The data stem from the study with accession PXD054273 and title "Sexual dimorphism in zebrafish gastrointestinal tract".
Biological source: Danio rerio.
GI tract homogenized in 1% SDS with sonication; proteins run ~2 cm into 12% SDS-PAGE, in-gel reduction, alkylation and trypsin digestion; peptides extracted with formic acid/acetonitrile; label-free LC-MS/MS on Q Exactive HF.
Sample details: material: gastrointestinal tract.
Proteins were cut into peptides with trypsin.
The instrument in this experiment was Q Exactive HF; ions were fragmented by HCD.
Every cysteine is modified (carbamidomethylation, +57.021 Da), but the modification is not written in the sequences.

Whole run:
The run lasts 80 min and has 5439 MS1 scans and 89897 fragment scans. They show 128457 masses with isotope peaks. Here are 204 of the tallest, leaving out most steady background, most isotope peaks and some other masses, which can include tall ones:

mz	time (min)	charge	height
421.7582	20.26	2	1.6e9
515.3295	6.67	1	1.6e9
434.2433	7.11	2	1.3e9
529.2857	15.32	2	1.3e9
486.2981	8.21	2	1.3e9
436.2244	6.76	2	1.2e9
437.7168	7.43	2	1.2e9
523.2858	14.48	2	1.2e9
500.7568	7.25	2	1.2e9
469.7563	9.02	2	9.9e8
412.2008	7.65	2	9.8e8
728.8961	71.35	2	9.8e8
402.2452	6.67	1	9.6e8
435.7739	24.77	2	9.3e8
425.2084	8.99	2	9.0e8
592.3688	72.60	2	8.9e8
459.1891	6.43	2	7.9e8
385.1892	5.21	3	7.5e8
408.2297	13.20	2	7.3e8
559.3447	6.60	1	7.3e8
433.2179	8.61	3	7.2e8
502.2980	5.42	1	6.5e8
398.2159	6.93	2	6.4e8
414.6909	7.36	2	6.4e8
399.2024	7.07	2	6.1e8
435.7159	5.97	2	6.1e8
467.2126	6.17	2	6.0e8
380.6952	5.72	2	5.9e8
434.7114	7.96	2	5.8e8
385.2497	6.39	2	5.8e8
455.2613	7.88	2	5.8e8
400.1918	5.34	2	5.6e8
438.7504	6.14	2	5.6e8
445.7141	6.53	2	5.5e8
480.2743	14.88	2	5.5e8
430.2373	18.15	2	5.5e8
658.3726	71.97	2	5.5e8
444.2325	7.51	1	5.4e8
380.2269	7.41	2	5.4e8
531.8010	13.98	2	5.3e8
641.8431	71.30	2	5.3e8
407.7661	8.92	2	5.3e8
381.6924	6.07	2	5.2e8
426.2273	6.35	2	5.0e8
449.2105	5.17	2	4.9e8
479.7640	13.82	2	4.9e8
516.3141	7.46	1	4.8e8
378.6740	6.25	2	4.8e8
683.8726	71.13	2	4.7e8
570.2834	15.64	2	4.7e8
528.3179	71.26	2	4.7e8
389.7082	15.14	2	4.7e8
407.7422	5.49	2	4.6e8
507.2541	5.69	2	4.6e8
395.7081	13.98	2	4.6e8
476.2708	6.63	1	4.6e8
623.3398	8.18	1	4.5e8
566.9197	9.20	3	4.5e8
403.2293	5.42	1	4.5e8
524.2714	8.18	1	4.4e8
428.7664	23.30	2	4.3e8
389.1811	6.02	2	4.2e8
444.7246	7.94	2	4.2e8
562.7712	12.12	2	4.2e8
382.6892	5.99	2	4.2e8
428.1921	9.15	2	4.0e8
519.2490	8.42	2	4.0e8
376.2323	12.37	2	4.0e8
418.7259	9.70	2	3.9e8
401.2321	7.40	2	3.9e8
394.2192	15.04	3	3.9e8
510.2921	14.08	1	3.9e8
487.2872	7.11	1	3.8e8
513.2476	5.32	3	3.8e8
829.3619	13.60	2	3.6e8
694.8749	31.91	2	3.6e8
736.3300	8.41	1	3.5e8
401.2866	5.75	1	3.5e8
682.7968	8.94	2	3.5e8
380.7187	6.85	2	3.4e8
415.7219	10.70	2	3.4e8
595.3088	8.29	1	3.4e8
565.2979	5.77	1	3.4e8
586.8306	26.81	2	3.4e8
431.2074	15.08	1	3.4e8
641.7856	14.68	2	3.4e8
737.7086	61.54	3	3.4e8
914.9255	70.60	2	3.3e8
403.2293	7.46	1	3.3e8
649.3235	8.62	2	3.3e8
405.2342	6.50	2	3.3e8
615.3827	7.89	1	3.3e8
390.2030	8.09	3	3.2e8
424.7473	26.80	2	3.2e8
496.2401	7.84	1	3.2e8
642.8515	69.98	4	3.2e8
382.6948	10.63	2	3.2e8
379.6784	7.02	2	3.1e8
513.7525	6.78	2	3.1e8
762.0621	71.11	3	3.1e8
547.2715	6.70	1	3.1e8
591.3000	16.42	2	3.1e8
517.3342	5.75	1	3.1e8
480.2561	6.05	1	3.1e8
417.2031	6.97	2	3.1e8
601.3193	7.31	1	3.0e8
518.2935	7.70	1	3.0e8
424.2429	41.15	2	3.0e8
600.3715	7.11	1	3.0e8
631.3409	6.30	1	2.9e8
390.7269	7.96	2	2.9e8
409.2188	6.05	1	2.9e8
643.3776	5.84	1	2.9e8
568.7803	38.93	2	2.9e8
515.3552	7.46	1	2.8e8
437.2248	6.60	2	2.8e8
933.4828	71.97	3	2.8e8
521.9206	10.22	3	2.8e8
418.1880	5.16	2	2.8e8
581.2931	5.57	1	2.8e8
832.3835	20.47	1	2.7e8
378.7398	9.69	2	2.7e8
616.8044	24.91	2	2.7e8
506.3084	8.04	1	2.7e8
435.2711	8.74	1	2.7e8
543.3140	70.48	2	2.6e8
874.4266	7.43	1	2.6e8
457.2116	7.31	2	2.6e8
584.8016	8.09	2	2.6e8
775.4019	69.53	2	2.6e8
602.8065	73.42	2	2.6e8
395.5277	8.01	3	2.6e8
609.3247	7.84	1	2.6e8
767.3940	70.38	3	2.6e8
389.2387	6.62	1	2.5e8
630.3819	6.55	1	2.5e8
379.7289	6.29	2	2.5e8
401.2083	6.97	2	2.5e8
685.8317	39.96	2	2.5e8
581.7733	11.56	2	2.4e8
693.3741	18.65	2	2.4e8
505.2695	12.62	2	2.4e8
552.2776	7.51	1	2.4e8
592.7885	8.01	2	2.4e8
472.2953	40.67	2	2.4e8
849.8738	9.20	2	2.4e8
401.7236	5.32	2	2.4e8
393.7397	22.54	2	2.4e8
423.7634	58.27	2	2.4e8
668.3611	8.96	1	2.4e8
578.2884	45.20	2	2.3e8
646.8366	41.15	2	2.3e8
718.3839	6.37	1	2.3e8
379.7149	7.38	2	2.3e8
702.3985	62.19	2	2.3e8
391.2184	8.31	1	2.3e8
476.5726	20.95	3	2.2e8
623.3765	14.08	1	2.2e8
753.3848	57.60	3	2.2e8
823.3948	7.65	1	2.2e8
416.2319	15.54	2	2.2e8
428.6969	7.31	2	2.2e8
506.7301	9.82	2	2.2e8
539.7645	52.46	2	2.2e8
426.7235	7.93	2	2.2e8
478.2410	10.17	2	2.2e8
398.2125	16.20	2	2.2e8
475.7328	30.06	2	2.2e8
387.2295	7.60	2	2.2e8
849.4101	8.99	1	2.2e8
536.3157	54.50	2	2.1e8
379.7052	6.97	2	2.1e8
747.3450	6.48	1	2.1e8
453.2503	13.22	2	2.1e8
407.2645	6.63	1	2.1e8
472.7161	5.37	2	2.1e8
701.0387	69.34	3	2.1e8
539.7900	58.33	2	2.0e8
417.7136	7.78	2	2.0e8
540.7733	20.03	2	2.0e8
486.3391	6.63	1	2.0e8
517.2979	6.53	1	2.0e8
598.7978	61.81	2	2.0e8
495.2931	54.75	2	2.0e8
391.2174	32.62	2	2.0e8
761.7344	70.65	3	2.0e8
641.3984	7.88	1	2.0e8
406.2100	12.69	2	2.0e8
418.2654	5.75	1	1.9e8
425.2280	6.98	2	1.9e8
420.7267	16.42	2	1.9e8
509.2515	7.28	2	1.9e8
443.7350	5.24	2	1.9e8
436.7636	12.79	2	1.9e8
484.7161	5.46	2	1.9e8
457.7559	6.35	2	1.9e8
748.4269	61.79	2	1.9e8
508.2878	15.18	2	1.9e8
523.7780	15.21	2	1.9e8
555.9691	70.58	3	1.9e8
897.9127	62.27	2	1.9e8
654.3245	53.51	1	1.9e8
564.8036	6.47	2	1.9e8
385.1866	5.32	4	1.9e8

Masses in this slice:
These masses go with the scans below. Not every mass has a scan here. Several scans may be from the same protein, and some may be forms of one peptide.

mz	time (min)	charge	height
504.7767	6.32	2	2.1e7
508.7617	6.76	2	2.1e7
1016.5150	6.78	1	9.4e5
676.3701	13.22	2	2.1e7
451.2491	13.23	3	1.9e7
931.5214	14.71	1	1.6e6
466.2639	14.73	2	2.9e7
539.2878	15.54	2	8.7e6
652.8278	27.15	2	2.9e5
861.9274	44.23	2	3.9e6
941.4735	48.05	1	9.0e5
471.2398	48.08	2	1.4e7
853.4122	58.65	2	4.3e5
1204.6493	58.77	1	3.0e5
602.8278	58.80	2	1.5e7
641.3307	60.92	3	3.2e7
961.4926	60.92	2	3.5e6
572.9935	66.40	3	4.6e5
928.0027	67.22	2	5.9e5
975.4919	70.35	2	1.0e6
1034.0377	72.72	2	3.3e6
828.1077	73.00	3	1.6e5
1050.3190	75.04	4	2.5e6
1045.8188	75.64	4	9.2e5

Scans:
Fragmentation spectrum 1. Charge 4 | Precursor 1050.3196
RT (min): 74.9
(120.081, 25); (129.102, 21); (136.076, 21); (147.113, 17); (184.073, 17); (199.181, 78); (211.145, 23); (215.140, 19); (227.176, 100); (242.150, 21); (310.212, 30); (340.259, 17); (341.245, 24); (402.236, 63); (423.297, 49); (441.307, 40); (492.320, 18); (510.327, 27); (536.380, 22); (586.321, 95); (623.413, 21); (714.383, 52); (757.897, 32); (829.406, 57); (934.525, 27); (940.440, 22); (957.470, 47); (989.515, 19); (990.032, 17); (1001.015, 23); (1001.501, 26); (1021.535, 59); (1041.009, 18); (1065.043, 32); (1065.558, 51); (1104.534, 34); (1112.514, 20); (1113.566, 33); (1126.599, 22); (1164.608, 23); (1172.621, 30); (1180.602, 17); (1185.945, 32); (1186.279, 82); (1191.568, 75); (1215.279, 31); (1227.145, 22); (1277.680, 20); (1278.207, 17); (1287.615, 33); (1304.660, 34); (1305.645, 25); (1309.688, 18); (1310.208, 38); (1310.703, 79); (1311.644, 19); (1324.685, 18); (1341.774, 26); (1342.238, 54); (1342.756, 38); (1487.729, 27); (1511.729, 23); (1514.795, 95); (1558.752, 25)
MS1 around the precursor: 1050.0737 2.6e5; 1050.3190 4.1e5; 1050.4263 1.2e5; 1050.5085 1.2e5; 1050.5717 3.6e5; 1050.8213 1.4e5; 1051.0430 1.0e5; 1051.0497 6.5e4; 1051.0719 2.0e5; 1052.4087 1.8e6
Ions assigned: imm(F) (120.081), y1-18 (129.102), y1 (147.113), a2 (199.181), int. PL (211.145), int. LT (215.140), b2 (227.176), int. LQ (242.150), b3 (340.259), y4 (402.236), b4-18 (423.297), b4 (441.307), b5-18 (536.380), y6 (586.321), b6-18 (623.413), y8 (714.383), y15(2+) (757.897), y9 (829.406), y10-17 (940.440), y10 (957.470), y11 (1104.534), y34(3+) (1185.945), y34(3+)+i (1186.279), y12 (1191.568), y13-17 (1287.615), y13 (1304.660), y15 (1514.795)
Candidates, best first: {"LLLTLSPPEAAADLHRPLAQSM[Oxidation]VLQPLLSFQDGAPSPGTK with an M+2 precursor": "65%", "LLLTLSPPEAAADLHRPLAQ[Deamidated]SM[Oxidation]VLQPLLSFQDGAPSPGTK with an M+1 precursor": "10%", "LLLTLSPP[Oxidation]EAAADLHRPLAQSMVLQPLLSFQDGAPSPGTK with an M+2 precursor": "5%", "LLLTLSP[Oxidation]PEAAADLHRPLAQSMVLQPLLSFQDGAPSPGTK with an M+2 precursor": "5%"}

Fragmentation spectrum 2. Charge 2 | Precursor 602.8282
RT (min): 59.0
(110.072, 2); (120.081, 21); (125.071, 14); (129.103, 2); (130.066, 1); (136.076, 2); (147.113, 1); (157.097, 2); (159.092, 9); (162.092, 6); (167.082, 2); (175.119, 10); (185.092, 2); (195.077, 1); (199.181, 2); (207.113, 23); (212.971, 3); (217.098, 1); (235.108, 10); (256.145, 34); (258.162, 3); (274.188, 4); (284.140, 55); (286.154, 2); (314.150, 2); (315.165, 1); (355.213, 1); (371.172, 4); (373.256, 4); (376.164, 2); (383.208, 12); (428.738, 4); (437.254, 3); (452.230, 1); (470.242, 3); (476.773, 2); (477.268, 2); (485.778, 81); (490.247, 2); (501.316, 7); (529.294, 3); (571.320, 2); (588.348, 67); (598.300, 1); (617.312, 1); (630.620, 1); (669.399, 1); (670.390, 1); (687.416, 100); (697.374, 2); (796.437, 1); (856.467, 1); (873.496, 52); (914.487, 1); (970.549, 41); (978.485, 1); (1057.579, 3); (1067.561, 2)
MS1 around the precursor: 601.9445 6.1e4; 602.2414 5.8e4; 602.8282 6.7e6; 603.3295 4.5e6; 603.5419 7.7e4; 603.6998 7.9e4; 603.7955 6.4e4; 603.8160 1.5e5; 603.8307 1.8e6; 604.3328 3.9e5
Ions assigned: imm(F) (120.081), int. SP-28 (157.097), imm(W) (159.092), int. SP-18 (167.082), y1 (175.119), int. SP (185.092), a2 (207.113), b2-18 (217.098), b2 (235.108), int. PW-28 (256.145), int. WV-28 (258.162), y2 (274.188), int. PW (284.140), int. WV (286.154), b3-18 (314.150), int. VSQ (315.165), int. SPW (371.172), y3 (373.256), int. PWV (383.208), y7-17(2+) (428.738), y7(2+) (437.254), int. SPWV (470.242), y8-18(2+) (476.773), y8-17(2+) (477.268), y8(2+) (485.778), y4 (501.316), y9(2+) (529.294), y5-17 (571.320), y5 (588.348), int. PWVSQ (598.300), b5 (617.312), y6-17 (670.390), y6 (687.416), y7-17 (856.467), y7 (873.496), y8 (970.549), y9 (1057.579)
Candidates, best first: {"FSPWVSQVVR": "99%"}

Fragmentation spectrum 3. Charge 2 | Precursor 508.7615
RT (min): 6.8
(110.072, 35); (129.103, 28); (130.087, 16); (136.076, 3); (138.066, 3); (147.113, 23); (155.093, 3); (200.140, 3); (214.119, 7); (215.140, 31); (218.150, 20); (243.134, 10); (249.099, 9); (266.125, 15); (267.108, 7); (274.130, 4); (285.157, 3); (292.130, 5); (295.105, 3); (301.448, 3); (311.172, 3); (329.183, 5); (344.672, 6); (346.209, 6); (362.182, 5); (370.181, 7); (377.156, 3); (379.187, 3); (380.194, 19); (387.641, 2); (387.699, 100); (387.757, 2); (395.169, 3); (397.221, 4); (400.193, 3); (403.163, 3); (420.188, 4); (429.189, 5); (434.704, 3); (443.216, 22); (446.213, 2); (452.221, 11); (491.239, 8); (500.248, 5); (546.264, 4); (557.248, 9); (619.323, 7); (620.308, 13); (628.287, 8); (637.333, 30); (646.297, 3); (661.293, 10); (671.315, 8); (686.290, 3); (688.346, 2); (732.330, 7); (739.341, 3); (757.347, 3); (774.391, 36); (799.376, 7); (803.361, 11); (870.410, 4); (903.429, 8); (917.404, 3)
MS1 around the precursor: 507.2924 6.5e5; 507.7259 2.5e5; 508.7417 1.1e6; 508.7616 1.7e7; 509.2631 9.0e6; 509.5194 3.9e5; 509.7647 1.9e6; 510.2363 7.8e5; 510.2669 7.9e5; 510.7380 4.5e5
Ions assigned: imm(H) (110.072), y1-18 (129.103), y1-17 (130.087), imm(Y) (136.076), y1 (147.113), y2-18 (200.140), a2 (215.140), y2 (218.150), b2 (243.134), int. EH-18 (249.099), int. HQ (266.125), int. EH (267.108), int. QY (292.130), y3-17 (329.183), y3 (346.209), b3-18 (362.182), int. EHQ-18 (377.156), y6-17(2+) (379.187), b3 (380.194), y6(2+) (387.699), int. EHQ (395.169), b6(2+) (400.193), int. QYQ (420.188), int. HQY (429.189), y7-18(2+) (443.216), y7(2+) (452.221), prec-17(2+) (500.248), int. HQYQ (557.248), y5-17 (620.308), y5 (637.333), b5 (671.315), y6 (774.391), b6 (799.376), b7 (870.410), y7 (903.429)
Candidates, best first: {"LEHQYQAK": "99%"}
Likely co-fragmented peptide: VNAADENQR (2+, m/z 508.74): b2 (214.119), b3 (285.157), y4 (546.264), y5 (661.293), y6 (732.330), y7 (803.361), y8 (917.404)

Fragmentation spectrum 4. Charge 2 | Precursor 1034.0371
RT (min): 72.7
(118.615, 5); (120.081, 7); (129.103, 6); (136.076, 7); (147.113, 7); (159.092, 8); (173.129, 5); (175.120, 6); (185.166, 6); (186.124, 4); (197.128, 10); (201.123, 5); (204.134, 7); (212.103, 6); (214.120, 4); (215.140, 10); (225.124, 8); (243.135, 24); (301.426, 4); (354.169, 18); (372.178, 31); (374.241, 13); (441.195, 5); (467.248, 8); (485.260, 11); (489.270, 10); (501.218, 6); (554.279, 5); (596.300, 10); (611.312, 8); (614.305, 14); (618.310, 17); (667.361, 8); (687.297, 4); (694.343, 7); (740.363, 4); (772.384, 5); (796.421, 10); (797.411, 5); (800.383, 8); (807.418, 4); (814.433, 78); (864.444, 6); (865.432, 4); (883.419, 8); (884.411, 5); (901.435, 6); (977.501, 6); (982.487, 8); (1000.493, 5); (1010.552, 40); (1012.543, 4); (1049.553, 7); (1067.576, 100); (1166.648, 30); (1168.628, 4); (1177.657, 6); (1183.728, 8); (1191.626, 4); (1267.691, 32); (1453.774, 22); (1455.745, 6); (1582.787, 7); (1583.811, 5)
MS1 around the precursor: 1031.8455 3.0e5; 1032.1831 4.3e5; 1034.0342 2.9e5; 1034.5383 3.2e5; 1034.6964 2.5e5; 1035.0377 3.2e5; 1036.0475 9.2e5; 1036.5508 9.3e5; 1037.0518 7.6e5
Ions assigned: y1-18 (129.103), y1 (147.113), imm(W) (159.092), int. TV-28 (173.129), y2-18 (186.124), int. PV (197.128), int. TV (201.123), y2 (204.134), a2 (215.140), b2-18 (225.124), b2 (243.135), b3-18 (354.169), b3 (372.178), y4 (374.241), b4-18 (467.248), b4 (485.260), y5 (489.270), b5-18 (596.300), b5 (614.305), y6 (618.310), y8-18 (796.421), y8-17 (797.411), b6 (800.383), y8 (814.433), b7-18 (883.419), b7 (901.435), b8-18 (982.487), b8 (1000.493), y10 (1010.552), y11 (1067.576), y12 (1166.648), y13 (1267.691), y14 (1453.774)
Candidates, best first: {"ELELEWTVGPVPVEDGLGK": "99%"}

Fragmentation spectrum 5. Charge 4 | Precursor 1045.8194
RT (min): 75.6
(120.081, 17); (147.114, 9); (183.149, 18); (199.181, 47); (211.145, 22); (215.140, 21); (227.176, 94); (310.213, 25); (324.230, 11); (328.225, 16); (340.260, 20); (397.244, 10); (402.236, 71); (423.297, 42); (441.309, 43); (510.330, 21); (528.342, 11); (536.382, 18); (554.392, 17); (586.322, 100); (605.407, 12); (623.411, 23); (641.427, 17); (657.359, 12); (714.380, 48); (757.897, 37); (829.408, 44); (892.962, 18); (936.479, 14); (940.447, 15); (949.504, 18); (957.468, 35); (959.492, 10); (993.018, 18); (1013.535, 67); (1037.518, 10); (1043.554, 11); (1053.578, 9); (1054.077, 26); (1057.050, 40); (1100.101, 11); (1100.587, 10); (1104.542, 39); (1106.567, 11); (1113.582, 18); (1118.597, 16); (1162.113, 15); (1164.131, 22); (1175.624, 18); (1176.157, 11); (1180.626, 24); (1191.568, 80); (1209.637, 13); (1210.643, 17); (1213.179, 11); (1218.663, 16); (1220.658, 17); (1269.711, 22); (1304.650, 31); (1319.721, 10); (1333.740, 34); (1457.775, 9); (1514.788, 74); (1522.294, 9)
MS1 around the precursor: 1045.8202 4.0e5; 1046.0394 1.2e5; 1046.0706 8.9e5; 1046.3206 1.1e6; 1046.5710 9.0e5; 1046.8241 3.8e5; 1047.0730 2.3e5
Ions assigned: imm(F) (120.081), y1 (147.114), int. PL-28 (183.149), a2 (199.181), int. PL (211.145), int. LT (215.140), b2 (227.176), int. LLT-18 (310.213), int. PLL (324.230), int. LLT (328.225), b3 (340.260), y4 (402.236), b4-18 (423.297), b4 (441.309), b5-18 (536.382), b5 (554.392), y6 (586.322), b6-18 (623.411), b6 (641.427), y7 (657.359), y8 (714.380), y15(2+) (757.897), y9 (829.408), y10-17 (940.447), y10 (957.468), y11 (1104.542), y34(3+) (1180.626), y12 (1191.568), y35(3+) (1209.637), b23(2+) (1213.179), b24(2+) (1269.711), y13 (1304.650), y25(2+) (1319.721), b25(2+) (1333.740), y15 (1514.788)
Candidates, best first: {"LLLTLSPPEAAADLHRPLAQSMVLQPLLSFQDGAPSPGTK": "90%"}

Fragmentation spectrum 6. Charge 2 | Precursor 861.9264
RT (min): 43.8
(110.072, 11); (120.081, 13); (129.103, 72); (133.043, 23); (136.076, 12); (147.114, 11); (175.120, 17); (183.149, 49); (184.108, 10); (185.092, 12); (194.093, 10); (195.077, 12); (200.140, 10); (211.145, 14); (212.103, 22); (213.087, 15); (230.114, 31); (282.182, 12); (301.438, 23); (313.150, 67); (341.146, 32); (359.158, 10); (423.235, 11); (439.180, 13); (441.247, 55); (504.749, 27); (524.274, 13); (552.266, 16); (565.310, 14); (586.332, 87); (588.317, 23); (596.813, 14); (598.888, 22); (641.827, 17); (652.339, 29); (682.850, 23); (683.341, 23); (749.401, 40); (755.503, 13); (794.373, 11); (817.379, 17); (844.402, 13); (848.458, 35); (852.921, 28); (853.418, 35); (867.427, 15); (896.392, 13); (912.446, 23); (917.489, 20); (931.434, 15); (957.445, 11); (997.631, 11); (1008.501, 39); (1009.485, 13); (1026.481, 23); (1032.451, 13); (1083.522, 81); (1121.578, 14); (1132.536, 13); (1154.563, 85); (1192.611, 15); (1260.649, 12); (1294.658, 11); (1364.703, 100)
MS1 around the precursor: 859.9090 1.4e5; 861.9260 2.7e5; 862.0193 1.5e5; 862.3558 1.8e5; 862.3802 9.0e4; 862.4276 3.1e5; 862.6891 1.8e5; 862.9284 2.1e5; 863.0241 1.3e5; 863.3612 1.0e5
Ions assigned: imm(Y) (136.076), y1 (175.120), int. PI-28 (183.149), int. PI (211.145), b2-18 (212.103), b2-17 (213.087), b2 (230.114), int. PIA (282.182), b3-18 (341.146), b3 (359.158), b4-17 (439.180), y8-18(2+) (504.749), b5-17 (552.266), y5 (586.332), y12(2+) (682.850), y6 (749.401), b8-17 (794.373), prec-18(2+) (852.921), prec-17(2+) (853.418), y7 (912.446), b9-17 (957.445), y8-18 (1008.501), y8-17 (1009.485), y8 (1026.481), y9 (1083.522), y10 (1154.563), y12 (1364.703)
Candidates, best first: {"QTEPIAGNYYPINSR": "99%"}

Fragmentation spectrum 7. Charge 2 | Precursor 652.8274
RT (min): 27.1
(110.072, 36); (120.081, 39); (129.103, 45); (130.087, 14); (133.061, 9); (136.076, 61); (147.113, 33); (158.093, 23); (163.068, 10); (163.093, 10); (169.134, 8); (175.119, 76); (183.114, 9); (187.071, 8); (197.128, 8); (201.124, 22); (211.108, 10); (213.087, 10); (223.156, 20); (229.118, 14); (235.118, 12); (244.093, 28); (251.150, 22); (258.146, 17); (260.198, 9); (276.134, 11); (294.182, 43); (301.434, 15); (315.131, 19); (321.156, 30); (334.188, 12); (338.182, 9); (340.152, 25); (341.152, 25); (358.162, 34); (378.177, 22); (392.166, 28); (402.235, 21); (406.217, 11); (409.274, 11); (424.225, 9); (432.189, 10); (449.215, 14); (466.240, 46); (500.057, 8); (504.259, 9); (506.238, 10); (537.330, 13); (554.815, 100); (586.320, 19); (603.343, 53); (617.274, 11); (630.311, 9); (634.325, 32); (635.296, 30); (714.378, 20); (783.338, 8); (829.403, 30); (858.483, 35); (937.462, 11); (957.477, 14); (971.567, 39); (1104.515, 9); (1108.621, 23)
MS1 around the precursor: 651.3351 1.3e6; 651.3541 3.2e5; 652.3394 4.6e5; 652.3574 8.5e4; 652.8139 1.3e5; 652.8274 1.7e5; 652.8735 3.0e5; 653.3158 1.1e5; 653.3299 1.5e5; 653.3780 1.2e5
Relative to scan 5, the neutral mass is about 2875.61 Da lighter. Recurring here: scan 5's y1, y4, y6, y8 and y9.
Ions assigned: imm(F) (120.081), y1-18 (129.103), y1-17 (130.087), y1 (147.113), b2-18 (183.114), b2 (201.124), y4 (402.235), y6 (586.320), y8 (714.378), y9 (829.403)
Candidates, best first: {"LSFQDGAPSPGTK": "98%"}

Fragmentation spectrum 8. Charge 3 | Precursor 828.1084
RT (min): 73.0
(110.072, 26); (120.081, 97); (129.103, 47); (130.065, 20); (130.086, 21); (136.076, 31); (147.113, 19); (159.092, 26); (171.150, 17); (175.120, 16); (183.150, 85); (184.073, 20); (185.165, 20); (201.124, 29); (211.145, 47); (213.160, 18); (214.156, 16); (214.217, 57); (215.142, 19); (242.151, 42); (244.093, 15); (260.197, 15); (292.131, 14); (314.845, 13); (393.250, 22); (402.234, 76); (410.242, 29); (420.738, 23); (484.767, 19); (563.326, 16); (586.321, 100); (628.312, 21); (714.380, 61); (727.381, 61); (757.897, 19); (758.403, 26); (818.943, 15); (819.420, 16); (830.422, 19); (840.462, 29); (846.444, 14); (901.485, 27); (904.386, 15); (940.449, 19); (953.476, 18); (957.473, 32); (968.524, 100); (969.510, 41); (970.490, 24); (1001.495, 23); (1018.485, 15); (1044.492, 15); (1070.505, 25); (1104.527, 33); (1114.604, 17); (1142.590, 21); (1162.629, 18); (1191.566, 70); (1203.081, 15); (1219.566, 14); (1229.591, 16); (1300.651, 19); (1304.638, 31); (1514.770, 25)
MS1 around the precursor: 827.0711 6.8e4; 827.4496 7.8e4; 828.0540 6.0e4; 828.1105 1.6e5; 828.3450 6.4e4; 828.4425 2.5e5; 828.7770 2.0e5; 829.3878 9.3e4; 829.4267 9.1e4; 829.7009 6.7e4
Compared with scan 7, the neutral mass is about 1177.66 Da heavier. Recurring here: that scan's y1, y4, y6 and y8.
Ions assigned: imm(F) (120.081), y1-18 (129.103), y1-17 (130.086), y1 (147.113), a2 (183.150), int. VL-28 (185.165), int. LS (201.124), b2 (211.145), int. VL (213.160), int. LQ-28 (214.156), int. LQ (242.151), int. QD (244.093), y4 (402.234), b4 (410.242), y6 (586.321), b6 (628.312), y8 (714.380), b7 (727.381), y15(2+) (757.897), y15(2+)+i (758.403), b8 (840.462), y10-17 (940.449), y10 (957.473), b9 (968.524), y11 (1104.527), y12 (1191.566), y13 (1304.638), y15 (1514.770)
Candidates, best first: {"PLAQSMVLQPLLSFQDGAPSPGTK": "99%"}

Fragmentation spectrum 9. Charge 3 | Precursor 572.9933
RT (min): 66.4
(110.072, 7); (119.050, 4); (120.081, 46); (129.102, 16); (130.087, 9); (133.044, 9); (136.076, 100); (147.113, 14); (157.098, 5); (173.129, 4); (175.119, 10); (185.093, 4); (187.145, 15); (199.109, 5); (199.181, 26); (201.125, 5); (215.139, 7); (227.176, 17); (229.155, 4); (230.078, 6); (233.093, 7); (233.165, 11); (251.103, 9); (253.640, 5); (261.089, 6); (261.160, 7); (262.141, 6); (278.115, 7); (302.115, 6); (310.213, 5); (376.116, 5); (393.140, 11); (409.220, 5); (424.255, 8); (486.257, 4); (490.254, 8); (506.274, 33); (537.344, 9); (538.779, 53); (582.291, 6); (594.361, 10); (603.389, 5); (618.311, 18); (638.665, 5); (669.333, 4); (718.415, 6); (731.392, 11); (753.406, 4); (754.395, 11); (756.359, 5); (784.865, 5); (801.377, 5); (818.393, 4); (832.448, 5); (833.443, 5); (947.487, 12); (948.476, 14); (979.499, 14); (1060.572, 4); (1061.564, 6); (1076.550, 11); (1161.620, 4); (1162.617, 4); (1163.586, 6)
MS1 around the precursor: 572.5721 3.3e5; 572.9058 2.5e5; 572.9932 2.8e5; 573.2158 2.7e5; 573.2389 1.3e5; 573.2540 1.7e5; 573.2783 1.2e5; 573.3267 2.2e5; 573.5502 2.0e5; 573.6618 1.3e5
Ions assigned: imm(H) (110.072), y1 (175.119), a2 (199.181), b2 (227.176), y9(2+) (490.254), y10(2+) (538.779), y11(2+) (582.291), y7 (753.406), y9 (979.499), y10 (1076.550), y11 (1163.586)
Candidates, best first: {"LLLTLSPPEAAADLHR": "90%"}

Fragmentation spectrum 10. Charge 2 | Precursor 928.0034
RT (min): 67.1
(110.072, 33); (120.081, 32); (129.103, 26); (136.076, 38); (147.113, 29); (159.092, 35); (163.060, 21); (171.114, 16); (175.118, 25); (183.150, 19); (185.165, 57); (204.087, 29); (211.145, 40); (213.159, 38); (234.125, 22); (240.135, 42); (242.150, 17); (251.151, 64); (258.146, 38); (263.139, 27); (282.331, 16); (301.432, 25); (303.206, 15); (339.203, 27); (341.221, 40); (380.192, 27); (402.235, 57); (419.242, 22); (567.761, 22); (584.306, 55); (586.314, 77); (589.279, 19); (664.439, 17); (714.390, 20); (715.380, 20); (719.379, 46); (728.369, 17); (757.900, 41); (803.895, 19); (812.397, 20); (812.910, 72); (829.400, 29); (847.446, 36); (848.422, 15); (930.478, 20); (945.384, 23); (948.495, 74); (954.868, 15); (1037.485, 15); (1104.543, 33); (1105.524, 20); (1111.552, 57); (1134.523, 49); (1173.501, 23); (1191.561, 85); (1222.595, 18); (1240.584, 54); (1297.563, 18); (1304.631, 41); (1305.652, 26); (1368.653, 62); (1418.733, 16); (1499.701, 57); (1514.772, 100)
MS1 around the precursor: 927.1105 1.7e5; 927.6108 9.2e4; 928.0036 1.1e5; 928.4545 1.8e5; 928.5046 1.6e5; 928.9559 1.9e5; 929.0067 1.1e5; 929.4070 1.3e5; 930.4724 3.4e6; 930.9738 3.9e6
Against scan 7, this peptide measures about 550.35 Da heavier. The peaks in common include scan 7's y1, y4, y6, y8 and y9.
Ions assigned: imm(F) (120.081), y1-18 (129.103), y1 (147.113), a2 (185.165), b2 (213.159), int. LQP (339.203), b3 (341.221), y4 (402.235), y6 (586.314), b6 (664.439), y8 (714.390), y15(2+) (757.900), y16-18(2+) (812.910), y9 (829.400), y11 (1104.543), y12 (1191.561), y13 (1304.631), y15 (1514.772)
Candidates, best first: {"VLQPLLSFQDGAPSPGTK": "99%"}

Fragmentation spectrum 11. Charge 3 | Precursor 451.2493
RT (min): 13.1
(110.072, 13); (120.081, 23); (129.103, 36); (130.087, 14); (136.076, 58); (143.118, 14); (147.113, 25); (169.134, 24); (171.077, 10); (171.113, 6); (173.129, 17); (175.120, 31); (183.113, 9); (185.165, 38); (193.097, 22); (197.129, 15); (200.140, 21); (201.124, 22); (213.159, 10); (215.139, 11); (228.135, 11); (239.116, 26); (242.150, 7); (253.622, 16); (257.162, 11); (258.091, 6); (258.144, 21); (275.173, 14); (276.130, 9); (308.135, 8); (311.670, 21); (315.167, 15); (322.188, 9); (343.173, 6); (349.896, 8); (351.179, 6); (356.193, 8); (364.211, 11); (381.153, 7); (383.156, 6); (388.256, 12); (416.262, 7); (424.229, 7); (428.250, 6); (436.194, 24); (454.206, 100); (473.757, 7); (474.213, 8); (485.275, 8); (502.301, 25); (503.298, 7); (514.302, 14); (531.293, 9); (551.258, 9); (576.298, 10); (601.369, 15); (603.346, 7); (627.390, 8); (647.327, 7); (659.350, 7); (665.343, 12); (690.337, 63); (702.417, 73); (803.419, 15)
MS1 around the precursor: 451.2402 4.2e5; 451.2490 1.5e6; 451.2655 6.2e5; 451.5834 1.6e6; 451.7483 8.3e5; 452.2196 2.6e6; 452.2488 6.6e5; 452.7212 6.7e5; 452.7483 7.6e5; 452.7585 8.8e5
Ions assigned: imm(H) (110.072), y1-18 (129.103), y1-17 (130.087), y1 (147.113), b2 (239.116), y2-18 (257.162), y2-17 (258.144), y2 (275.173), b5(2+) (276.130), b3-18 (308.135), int. TVN (315.167), int. NLQ (356.193), y3 (388.256), int. TVNL (428.250), b4-18 (436.194), b4 (454.206), y4-17 (485.275), y4 (502.301), b5 (551.258), y5 (601.369), y6 (702.417)
Candidates, best first: {"THSQPVTVNLQK": "99%"}

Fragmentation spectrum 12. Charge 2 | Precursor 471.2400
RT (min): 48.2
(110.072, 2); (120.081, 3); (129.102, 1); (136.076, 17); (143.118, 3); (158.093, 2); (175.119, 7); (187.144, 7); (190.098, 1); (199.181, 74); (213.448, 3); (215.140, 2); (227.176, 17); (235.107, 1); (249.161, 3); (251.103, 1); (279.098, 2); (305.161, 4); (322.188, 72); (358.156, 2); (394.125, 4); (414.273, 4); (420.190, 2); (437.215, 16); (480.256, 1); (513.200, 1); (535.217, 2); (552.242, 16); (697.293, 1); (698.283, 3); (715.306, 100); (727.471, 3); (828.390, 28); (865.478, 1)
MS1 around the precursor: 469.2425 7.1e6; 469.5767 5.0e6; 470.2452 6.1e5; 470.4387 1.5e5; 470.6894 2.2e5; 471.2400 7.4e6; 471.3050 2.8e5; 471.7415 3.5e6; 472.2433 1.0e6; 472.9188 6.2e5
Ions assigned: imm(F) (120.081), imm(Y) (136.076), y1-17 (158.093), y1 (175.119), a2 (199.181), b2 (227.176), int. YD-28 (251.103), int. YD (279.098), y2-17 (305.161), y2 (322.188), y5(2+) (358.156), int. YDD (394.125), y3-17 (420.190), y3 (437.215), y4-17 (535.217), y4 (552.242), y5-18 (697.293), y5-17 (698.283), y5 (715.306), y6 (828.390)
Candidates, best first: {"LLYDDFR": "99%"}

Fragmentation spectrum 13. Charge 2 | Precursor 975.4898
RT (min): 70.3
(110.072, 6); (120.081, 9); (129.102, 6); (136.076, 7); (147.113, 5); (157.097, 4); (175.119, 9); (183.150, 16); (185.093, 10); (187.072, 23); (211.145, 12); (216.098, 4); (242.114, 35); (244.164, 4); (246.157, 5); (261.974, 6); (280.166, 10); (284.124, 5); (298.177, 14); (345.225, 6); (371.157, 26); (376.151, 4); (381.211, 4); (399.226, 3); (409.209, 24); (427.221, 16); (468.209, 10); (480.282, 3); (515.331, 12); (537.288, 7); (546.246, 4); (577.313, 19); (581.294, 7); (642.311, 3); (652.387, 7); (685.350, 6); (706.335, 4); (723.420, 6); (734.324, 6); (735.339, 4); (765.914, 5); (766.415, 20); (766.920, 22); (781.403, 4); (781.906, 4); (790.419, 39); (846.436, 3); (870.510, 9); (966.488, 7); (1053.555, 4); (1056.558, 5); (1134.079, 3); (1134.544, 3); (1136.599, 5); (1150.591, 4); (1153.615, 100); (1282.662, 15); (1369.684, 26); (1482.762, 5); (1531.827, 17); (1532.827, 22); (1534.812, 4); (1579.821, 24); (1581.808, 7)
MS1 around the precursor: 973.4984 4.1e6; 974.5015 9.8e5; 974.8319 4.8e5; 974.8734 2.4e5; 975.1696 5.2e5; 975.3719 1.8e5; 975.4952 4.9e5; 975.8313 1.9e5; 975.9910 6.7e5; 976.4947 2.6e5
Ions assigned: imm(H) (110.072), imm(F) (120.081), a2 (157.097), y1 (175.119), int. PL-28 (183.150), b2 (185.093), int. GE (187.072), int. PL (211.145), b3 (242.114), y2 (246.157), int. PLS-18 (280.166), int. GEP (284.124), int. PLS (298.177), y3 (345.225), b4 (371.157), int. EPLS (427.221), b5 (468.209), y5 (515.331), y11(2+) (577.313), b6 (581.294), y6 (652.387), y13(2+) (685.350), y7 (723.420), y15-18(2+) (781.403), y15-17(2+) (781.906), y15(2+) (790.419), y16-17(2+) (846.436), y8 (870.510), prec-18(2+) (966.488), y10 (1056.558), y11-17 (1136.599), y11 (1153.615), y12 (1282.662), y13 (1369.684), y14 (1482.762), y15 (1579.821)
Candidates, best first: {"[Formyl]-GVGEPLSEPGEFAHGLVAR": "90%"}

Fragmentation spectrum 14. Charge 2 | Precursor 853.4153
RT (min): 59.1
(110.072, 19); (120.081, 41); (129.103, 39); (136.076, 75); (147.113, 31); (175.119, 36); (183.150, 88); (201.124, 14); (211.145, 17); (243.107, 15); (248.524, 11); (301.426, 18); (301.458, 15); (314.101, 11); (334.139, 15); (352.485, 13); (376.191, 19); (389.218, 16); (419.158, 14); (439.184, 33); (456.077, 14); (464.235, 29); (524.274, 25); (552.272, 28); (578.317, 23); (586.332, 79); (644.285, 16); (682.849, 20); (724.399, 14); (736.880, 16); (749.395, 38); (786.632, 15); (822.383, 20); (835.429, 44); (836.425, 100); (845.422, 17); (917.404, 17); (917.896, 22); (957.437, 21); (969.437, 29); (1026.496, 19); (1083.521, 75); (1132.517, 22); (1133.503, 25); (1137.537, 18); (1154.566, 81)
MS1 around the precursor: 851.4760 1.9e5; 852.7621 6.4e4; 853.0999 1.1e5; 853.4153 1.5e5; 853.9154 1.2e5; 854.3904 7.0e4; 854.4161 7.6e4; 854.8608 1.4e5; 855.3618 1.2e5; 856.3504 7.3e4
Compared with scan 6, the neutral mass is about 17.02 Da lighter. The peaks in common include scan 6's y1, y5, y6, y8, y9, y10 and y12(2+).
Ions assigned: imm(Y) (136.076), y1 (175.119), int. AGN (243.107), y3 (376.191), b4 (439.184), a5 (524.274), b5 (552.272), y5 (586.332), y12(2+) (682.849), y6 (749.395), b9 (957.437), y8 (1026.496), y9 (1083.521), y10-17 (1137.537), y10 (1154.566)
Candidates, best first: {"[Gln->pyro-Glu]-QTEPIAGNYYPINSR": "99%"}

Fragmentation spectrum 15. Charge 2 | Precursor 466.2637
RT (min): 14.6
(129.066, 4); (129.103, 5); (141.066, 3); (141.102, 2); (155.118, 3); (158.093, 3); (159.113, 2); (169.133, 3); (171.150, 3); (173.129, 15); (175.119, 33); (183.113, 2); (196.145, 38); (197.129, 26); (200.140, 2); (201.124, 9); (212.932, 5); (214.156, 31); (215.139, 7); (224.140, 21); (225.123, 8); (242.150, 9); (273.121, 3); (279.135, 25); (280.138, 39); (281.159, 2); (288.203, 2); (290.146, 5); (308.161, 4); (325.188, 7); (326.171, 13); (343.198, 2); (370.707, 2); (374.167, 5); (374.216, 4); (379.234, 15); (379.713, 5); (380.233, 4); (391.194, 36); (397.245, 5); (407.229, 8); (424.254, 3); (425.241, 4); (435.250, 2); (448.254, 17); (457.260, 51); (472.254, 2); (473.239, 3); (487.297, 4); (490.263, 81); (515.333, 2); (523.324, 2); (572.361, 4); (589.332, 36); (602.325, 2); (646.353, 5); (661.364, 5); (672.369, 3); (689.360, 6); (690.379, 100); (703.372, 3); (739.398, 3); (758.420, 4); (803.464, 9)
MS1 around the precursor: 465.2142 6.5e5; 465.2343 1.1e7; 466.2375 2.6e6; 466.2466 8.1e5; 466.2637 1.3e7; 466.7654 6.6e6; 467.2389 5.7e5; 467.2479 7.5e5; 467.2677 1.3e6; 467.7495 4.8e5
Ions assigned: y1-17 (158.093), int. TV-28 (173.129), y1 (175.119), int. TV-18 (183.113), int. LT-18 (197.129), int. TV (201.124), a2 (214.156), int. LT (215.139), b2-18 (224.140), b2-17 (225.123), b2 (242.150), y2-17 (273.121), y2 (290.146), b3-18 (325.188), b3-17 (326.171), b3 (343.198), y3-17 (374.167), y3 (391.194), b4-18 (424.254), b4-17 (425.241), prec-18(2+) (457.260), y4-18 (472.254), y4-17 (473.239), y4 (490.263), b5-18 (523.324), y5 (589.332), y6-18 (672.369), y6 (690.379), b7-18 (739.398), y7 (803.464)
Candidates, best first: {"QLTVVTDR": "99%"}

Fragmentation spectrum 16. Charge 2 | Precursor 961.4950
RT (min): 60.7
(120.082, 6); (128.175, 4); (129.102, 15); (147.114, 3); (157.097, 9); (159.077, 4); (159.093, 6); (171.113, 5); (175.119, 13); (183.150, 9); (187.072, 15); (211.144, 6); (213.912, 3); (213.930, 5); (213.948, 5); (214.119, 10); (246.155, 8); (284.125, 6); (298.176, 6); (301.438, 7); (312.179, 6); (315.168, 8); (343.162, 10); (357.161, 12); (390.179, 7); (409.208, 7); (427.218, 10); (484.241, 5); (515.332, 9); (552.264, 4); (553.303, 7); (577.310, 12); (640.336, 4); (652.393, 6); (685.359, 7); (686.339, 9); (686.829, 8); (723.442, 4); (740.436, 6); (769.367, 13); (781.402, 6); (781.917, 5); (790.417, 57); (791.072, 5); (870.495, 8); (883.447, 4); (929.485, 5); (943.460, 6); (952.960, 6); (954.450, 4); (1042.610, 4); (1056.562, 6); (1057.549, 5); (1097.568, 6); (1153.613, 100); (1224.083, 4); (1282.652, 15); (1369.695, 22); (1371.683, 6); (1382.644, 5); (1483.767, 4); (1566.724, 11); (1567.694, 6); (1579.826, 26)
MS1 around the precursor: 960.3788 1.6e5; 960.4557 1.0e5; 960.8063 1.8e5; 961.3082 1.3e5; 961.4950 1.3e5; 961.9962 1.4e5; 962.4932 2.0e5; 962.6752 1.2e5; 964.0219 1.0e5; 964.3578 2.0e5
Against scan 13, this peptide measures about 27.99 Da lighter. The peaks in common include scan 13's y8, y10, y11, y11(2+), y12, y13, y15 and y15(2+). Moved by the same mass: that scan's b3 to 214.119, b4 to 343.162, b6 to 553.303.
Ions assigned: imm(F) (120.082), a2 (129.102), b2 (157.097), int. GE-28 (159.077), int. GL (171.113), y1 (175.119), int. PL-28 (183.150), int. GE (187.072), int. PL (211.144), b3 (214.119), y2 (246.155), int. GEP (284.125), int. PLS (298.176), a4 (315.168), b4 (343.162), int. EPLS (427.218), y5 (515.332), b6 (553.303), y11(2+) (577.310), b7 (640.336), y6 (652.393), b8 (769.367), y15-18(2+) (781.402), y15(2+) (790.417), y8 (870.495), y17(2+) (883.447), y10 (1056.562), y11 (1153.613), y12 (1282.652), y13 (1369.695), y15 (1579.826)
Candidates, best first: {"GVGEPLSEPGEFAHGLVAR": "99%"}

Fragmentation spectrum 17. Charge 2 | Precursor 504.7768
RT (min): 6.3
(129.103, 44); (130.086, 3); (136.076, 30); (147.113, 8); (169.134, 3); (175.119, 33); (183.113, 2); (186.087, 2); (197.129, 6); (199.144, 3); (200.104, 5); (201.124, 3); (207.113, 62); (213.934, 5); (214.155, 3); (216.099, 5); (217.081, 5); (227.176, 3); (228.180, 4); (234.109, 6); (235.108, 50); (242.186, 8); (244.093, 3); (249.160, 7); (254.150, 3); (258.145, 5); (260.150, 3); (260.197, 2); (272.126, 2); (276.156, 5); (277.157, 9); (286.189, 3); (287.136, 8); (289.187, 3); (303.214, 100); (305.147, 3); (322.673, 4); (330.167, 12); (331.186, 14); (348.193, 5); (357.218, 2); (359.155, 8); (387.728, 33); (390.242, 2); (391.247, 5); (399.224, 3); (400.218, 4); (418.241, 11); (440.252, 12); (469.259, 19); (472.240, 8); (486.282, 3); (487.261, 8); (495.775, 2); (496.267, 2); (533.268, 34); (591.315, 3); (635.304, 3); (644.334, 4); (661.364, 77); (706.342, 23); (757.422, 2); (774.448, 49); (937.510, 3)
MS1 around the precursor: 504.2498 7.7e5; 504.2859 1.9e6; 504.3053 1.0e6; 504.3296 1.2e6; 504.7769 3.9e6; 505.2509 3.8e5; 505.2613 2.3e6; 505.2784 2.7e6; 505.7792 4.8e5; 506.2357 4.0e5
Ions assigned: imm(Y) (136.076), y1 (175.119), a2 (207.113), b2 (235.108), int. IK (242.186), int. YI-28 (249.160), int. YI (277.157), y2-17 (286.189), y2 (303.214), y5-17(2+) (322.673), y5(2+) (331.186), b3 (348.193), int. KDD (359.155), y6(2+) (387.728), y3 (418.241), y7(2+) (469.259), int. IKDD (472.240), prec-18(2+) (495.775), prec-17(2+) (496.267), y4 (533.268), b5 (591.315), y5-17 (644.334), y5 (661.364), b6 (706.342), y6-17 (757.422), y6 (774.448), y7 (937.510)
Candidates, best first: {"AYIKDDKR": "99%"}

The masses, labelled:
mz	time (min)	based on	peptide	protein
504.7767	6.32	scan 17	AYIKDDKR	man2b1
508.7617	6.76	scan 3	LEHQYQAK	man2b1
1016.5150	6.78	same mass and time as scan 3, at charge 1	LEHQYQAK	man2b1
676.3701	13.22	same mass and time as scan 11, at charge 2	THSQPVTVNLQK	man2b1
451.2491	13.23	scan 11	THSQPVTVNLQK	man2b1
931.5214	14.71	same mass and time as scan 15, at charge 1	QLTVVTDR	man2b1
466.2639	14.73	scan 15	QLTVVTDR	man2b1
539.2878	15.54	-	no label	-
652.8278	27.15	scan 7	LSFQDGAPSPGTK	man2b1
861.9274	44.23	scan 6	QTEPIAGNYYPINSR	man2b1
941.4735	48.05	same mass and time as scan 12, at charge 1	LLYDDFR	man2b1
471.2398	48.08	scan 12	LLYDDFR	man2b1
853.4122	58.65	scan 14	[Gln->pyro-Glu]-QTEPIAGNYYPINSR	man2b1
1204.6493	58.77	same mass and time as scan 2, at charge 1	FSPWVSQVVR	man2b1
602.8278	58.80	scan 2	FSPWVSQVVR	man2b1
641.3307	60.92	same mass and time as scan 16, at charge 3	GVGEPLSEPGEFAHGLVAR	man2b1
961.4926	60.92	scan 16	GVGEPLSEPGEFAHGLVAR	man2b1
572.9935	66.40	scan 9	LLLTLSPPEAAADLHR	man2b1
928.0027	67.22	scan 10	VLQPLLSFQDGAPSPGTK	man2b1
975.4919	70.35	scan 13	[Formyl]-GVGEPLSEPGEFAHGLVAR	man2b1
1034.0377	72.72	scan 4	ELELEWTVGPVPVEDGLGK	man2b1
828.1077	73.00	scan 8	PLAQSMVLQPLLSFQDGAPSPGTK	man2b1
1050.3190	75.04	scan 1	LLLTLSPPEAAADLHRPLAQSM[Oxidation]VLQPLLSFQDGAPSPGTK with an M+2 precursor (modification uncertain)	man2b1
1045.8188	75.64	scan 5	LLLTLSPPEAAADLHRPLAQSMVLQPLLSFQDGAPSPGTK	man2b1

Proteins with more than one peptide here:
- Scans 1, 2, 3, 4, 5, 6, 7, 8, 9, 10, 11, 12, 13, 14, 15, 16 and 17: 14 peptides of Alpha-mannosidase (man2b1, A0A8M2BH83). These scans cover residues 675-684, 691-709, 749-779, 799-824, 827-866, 897-904 and 908-919 of its 984 residues.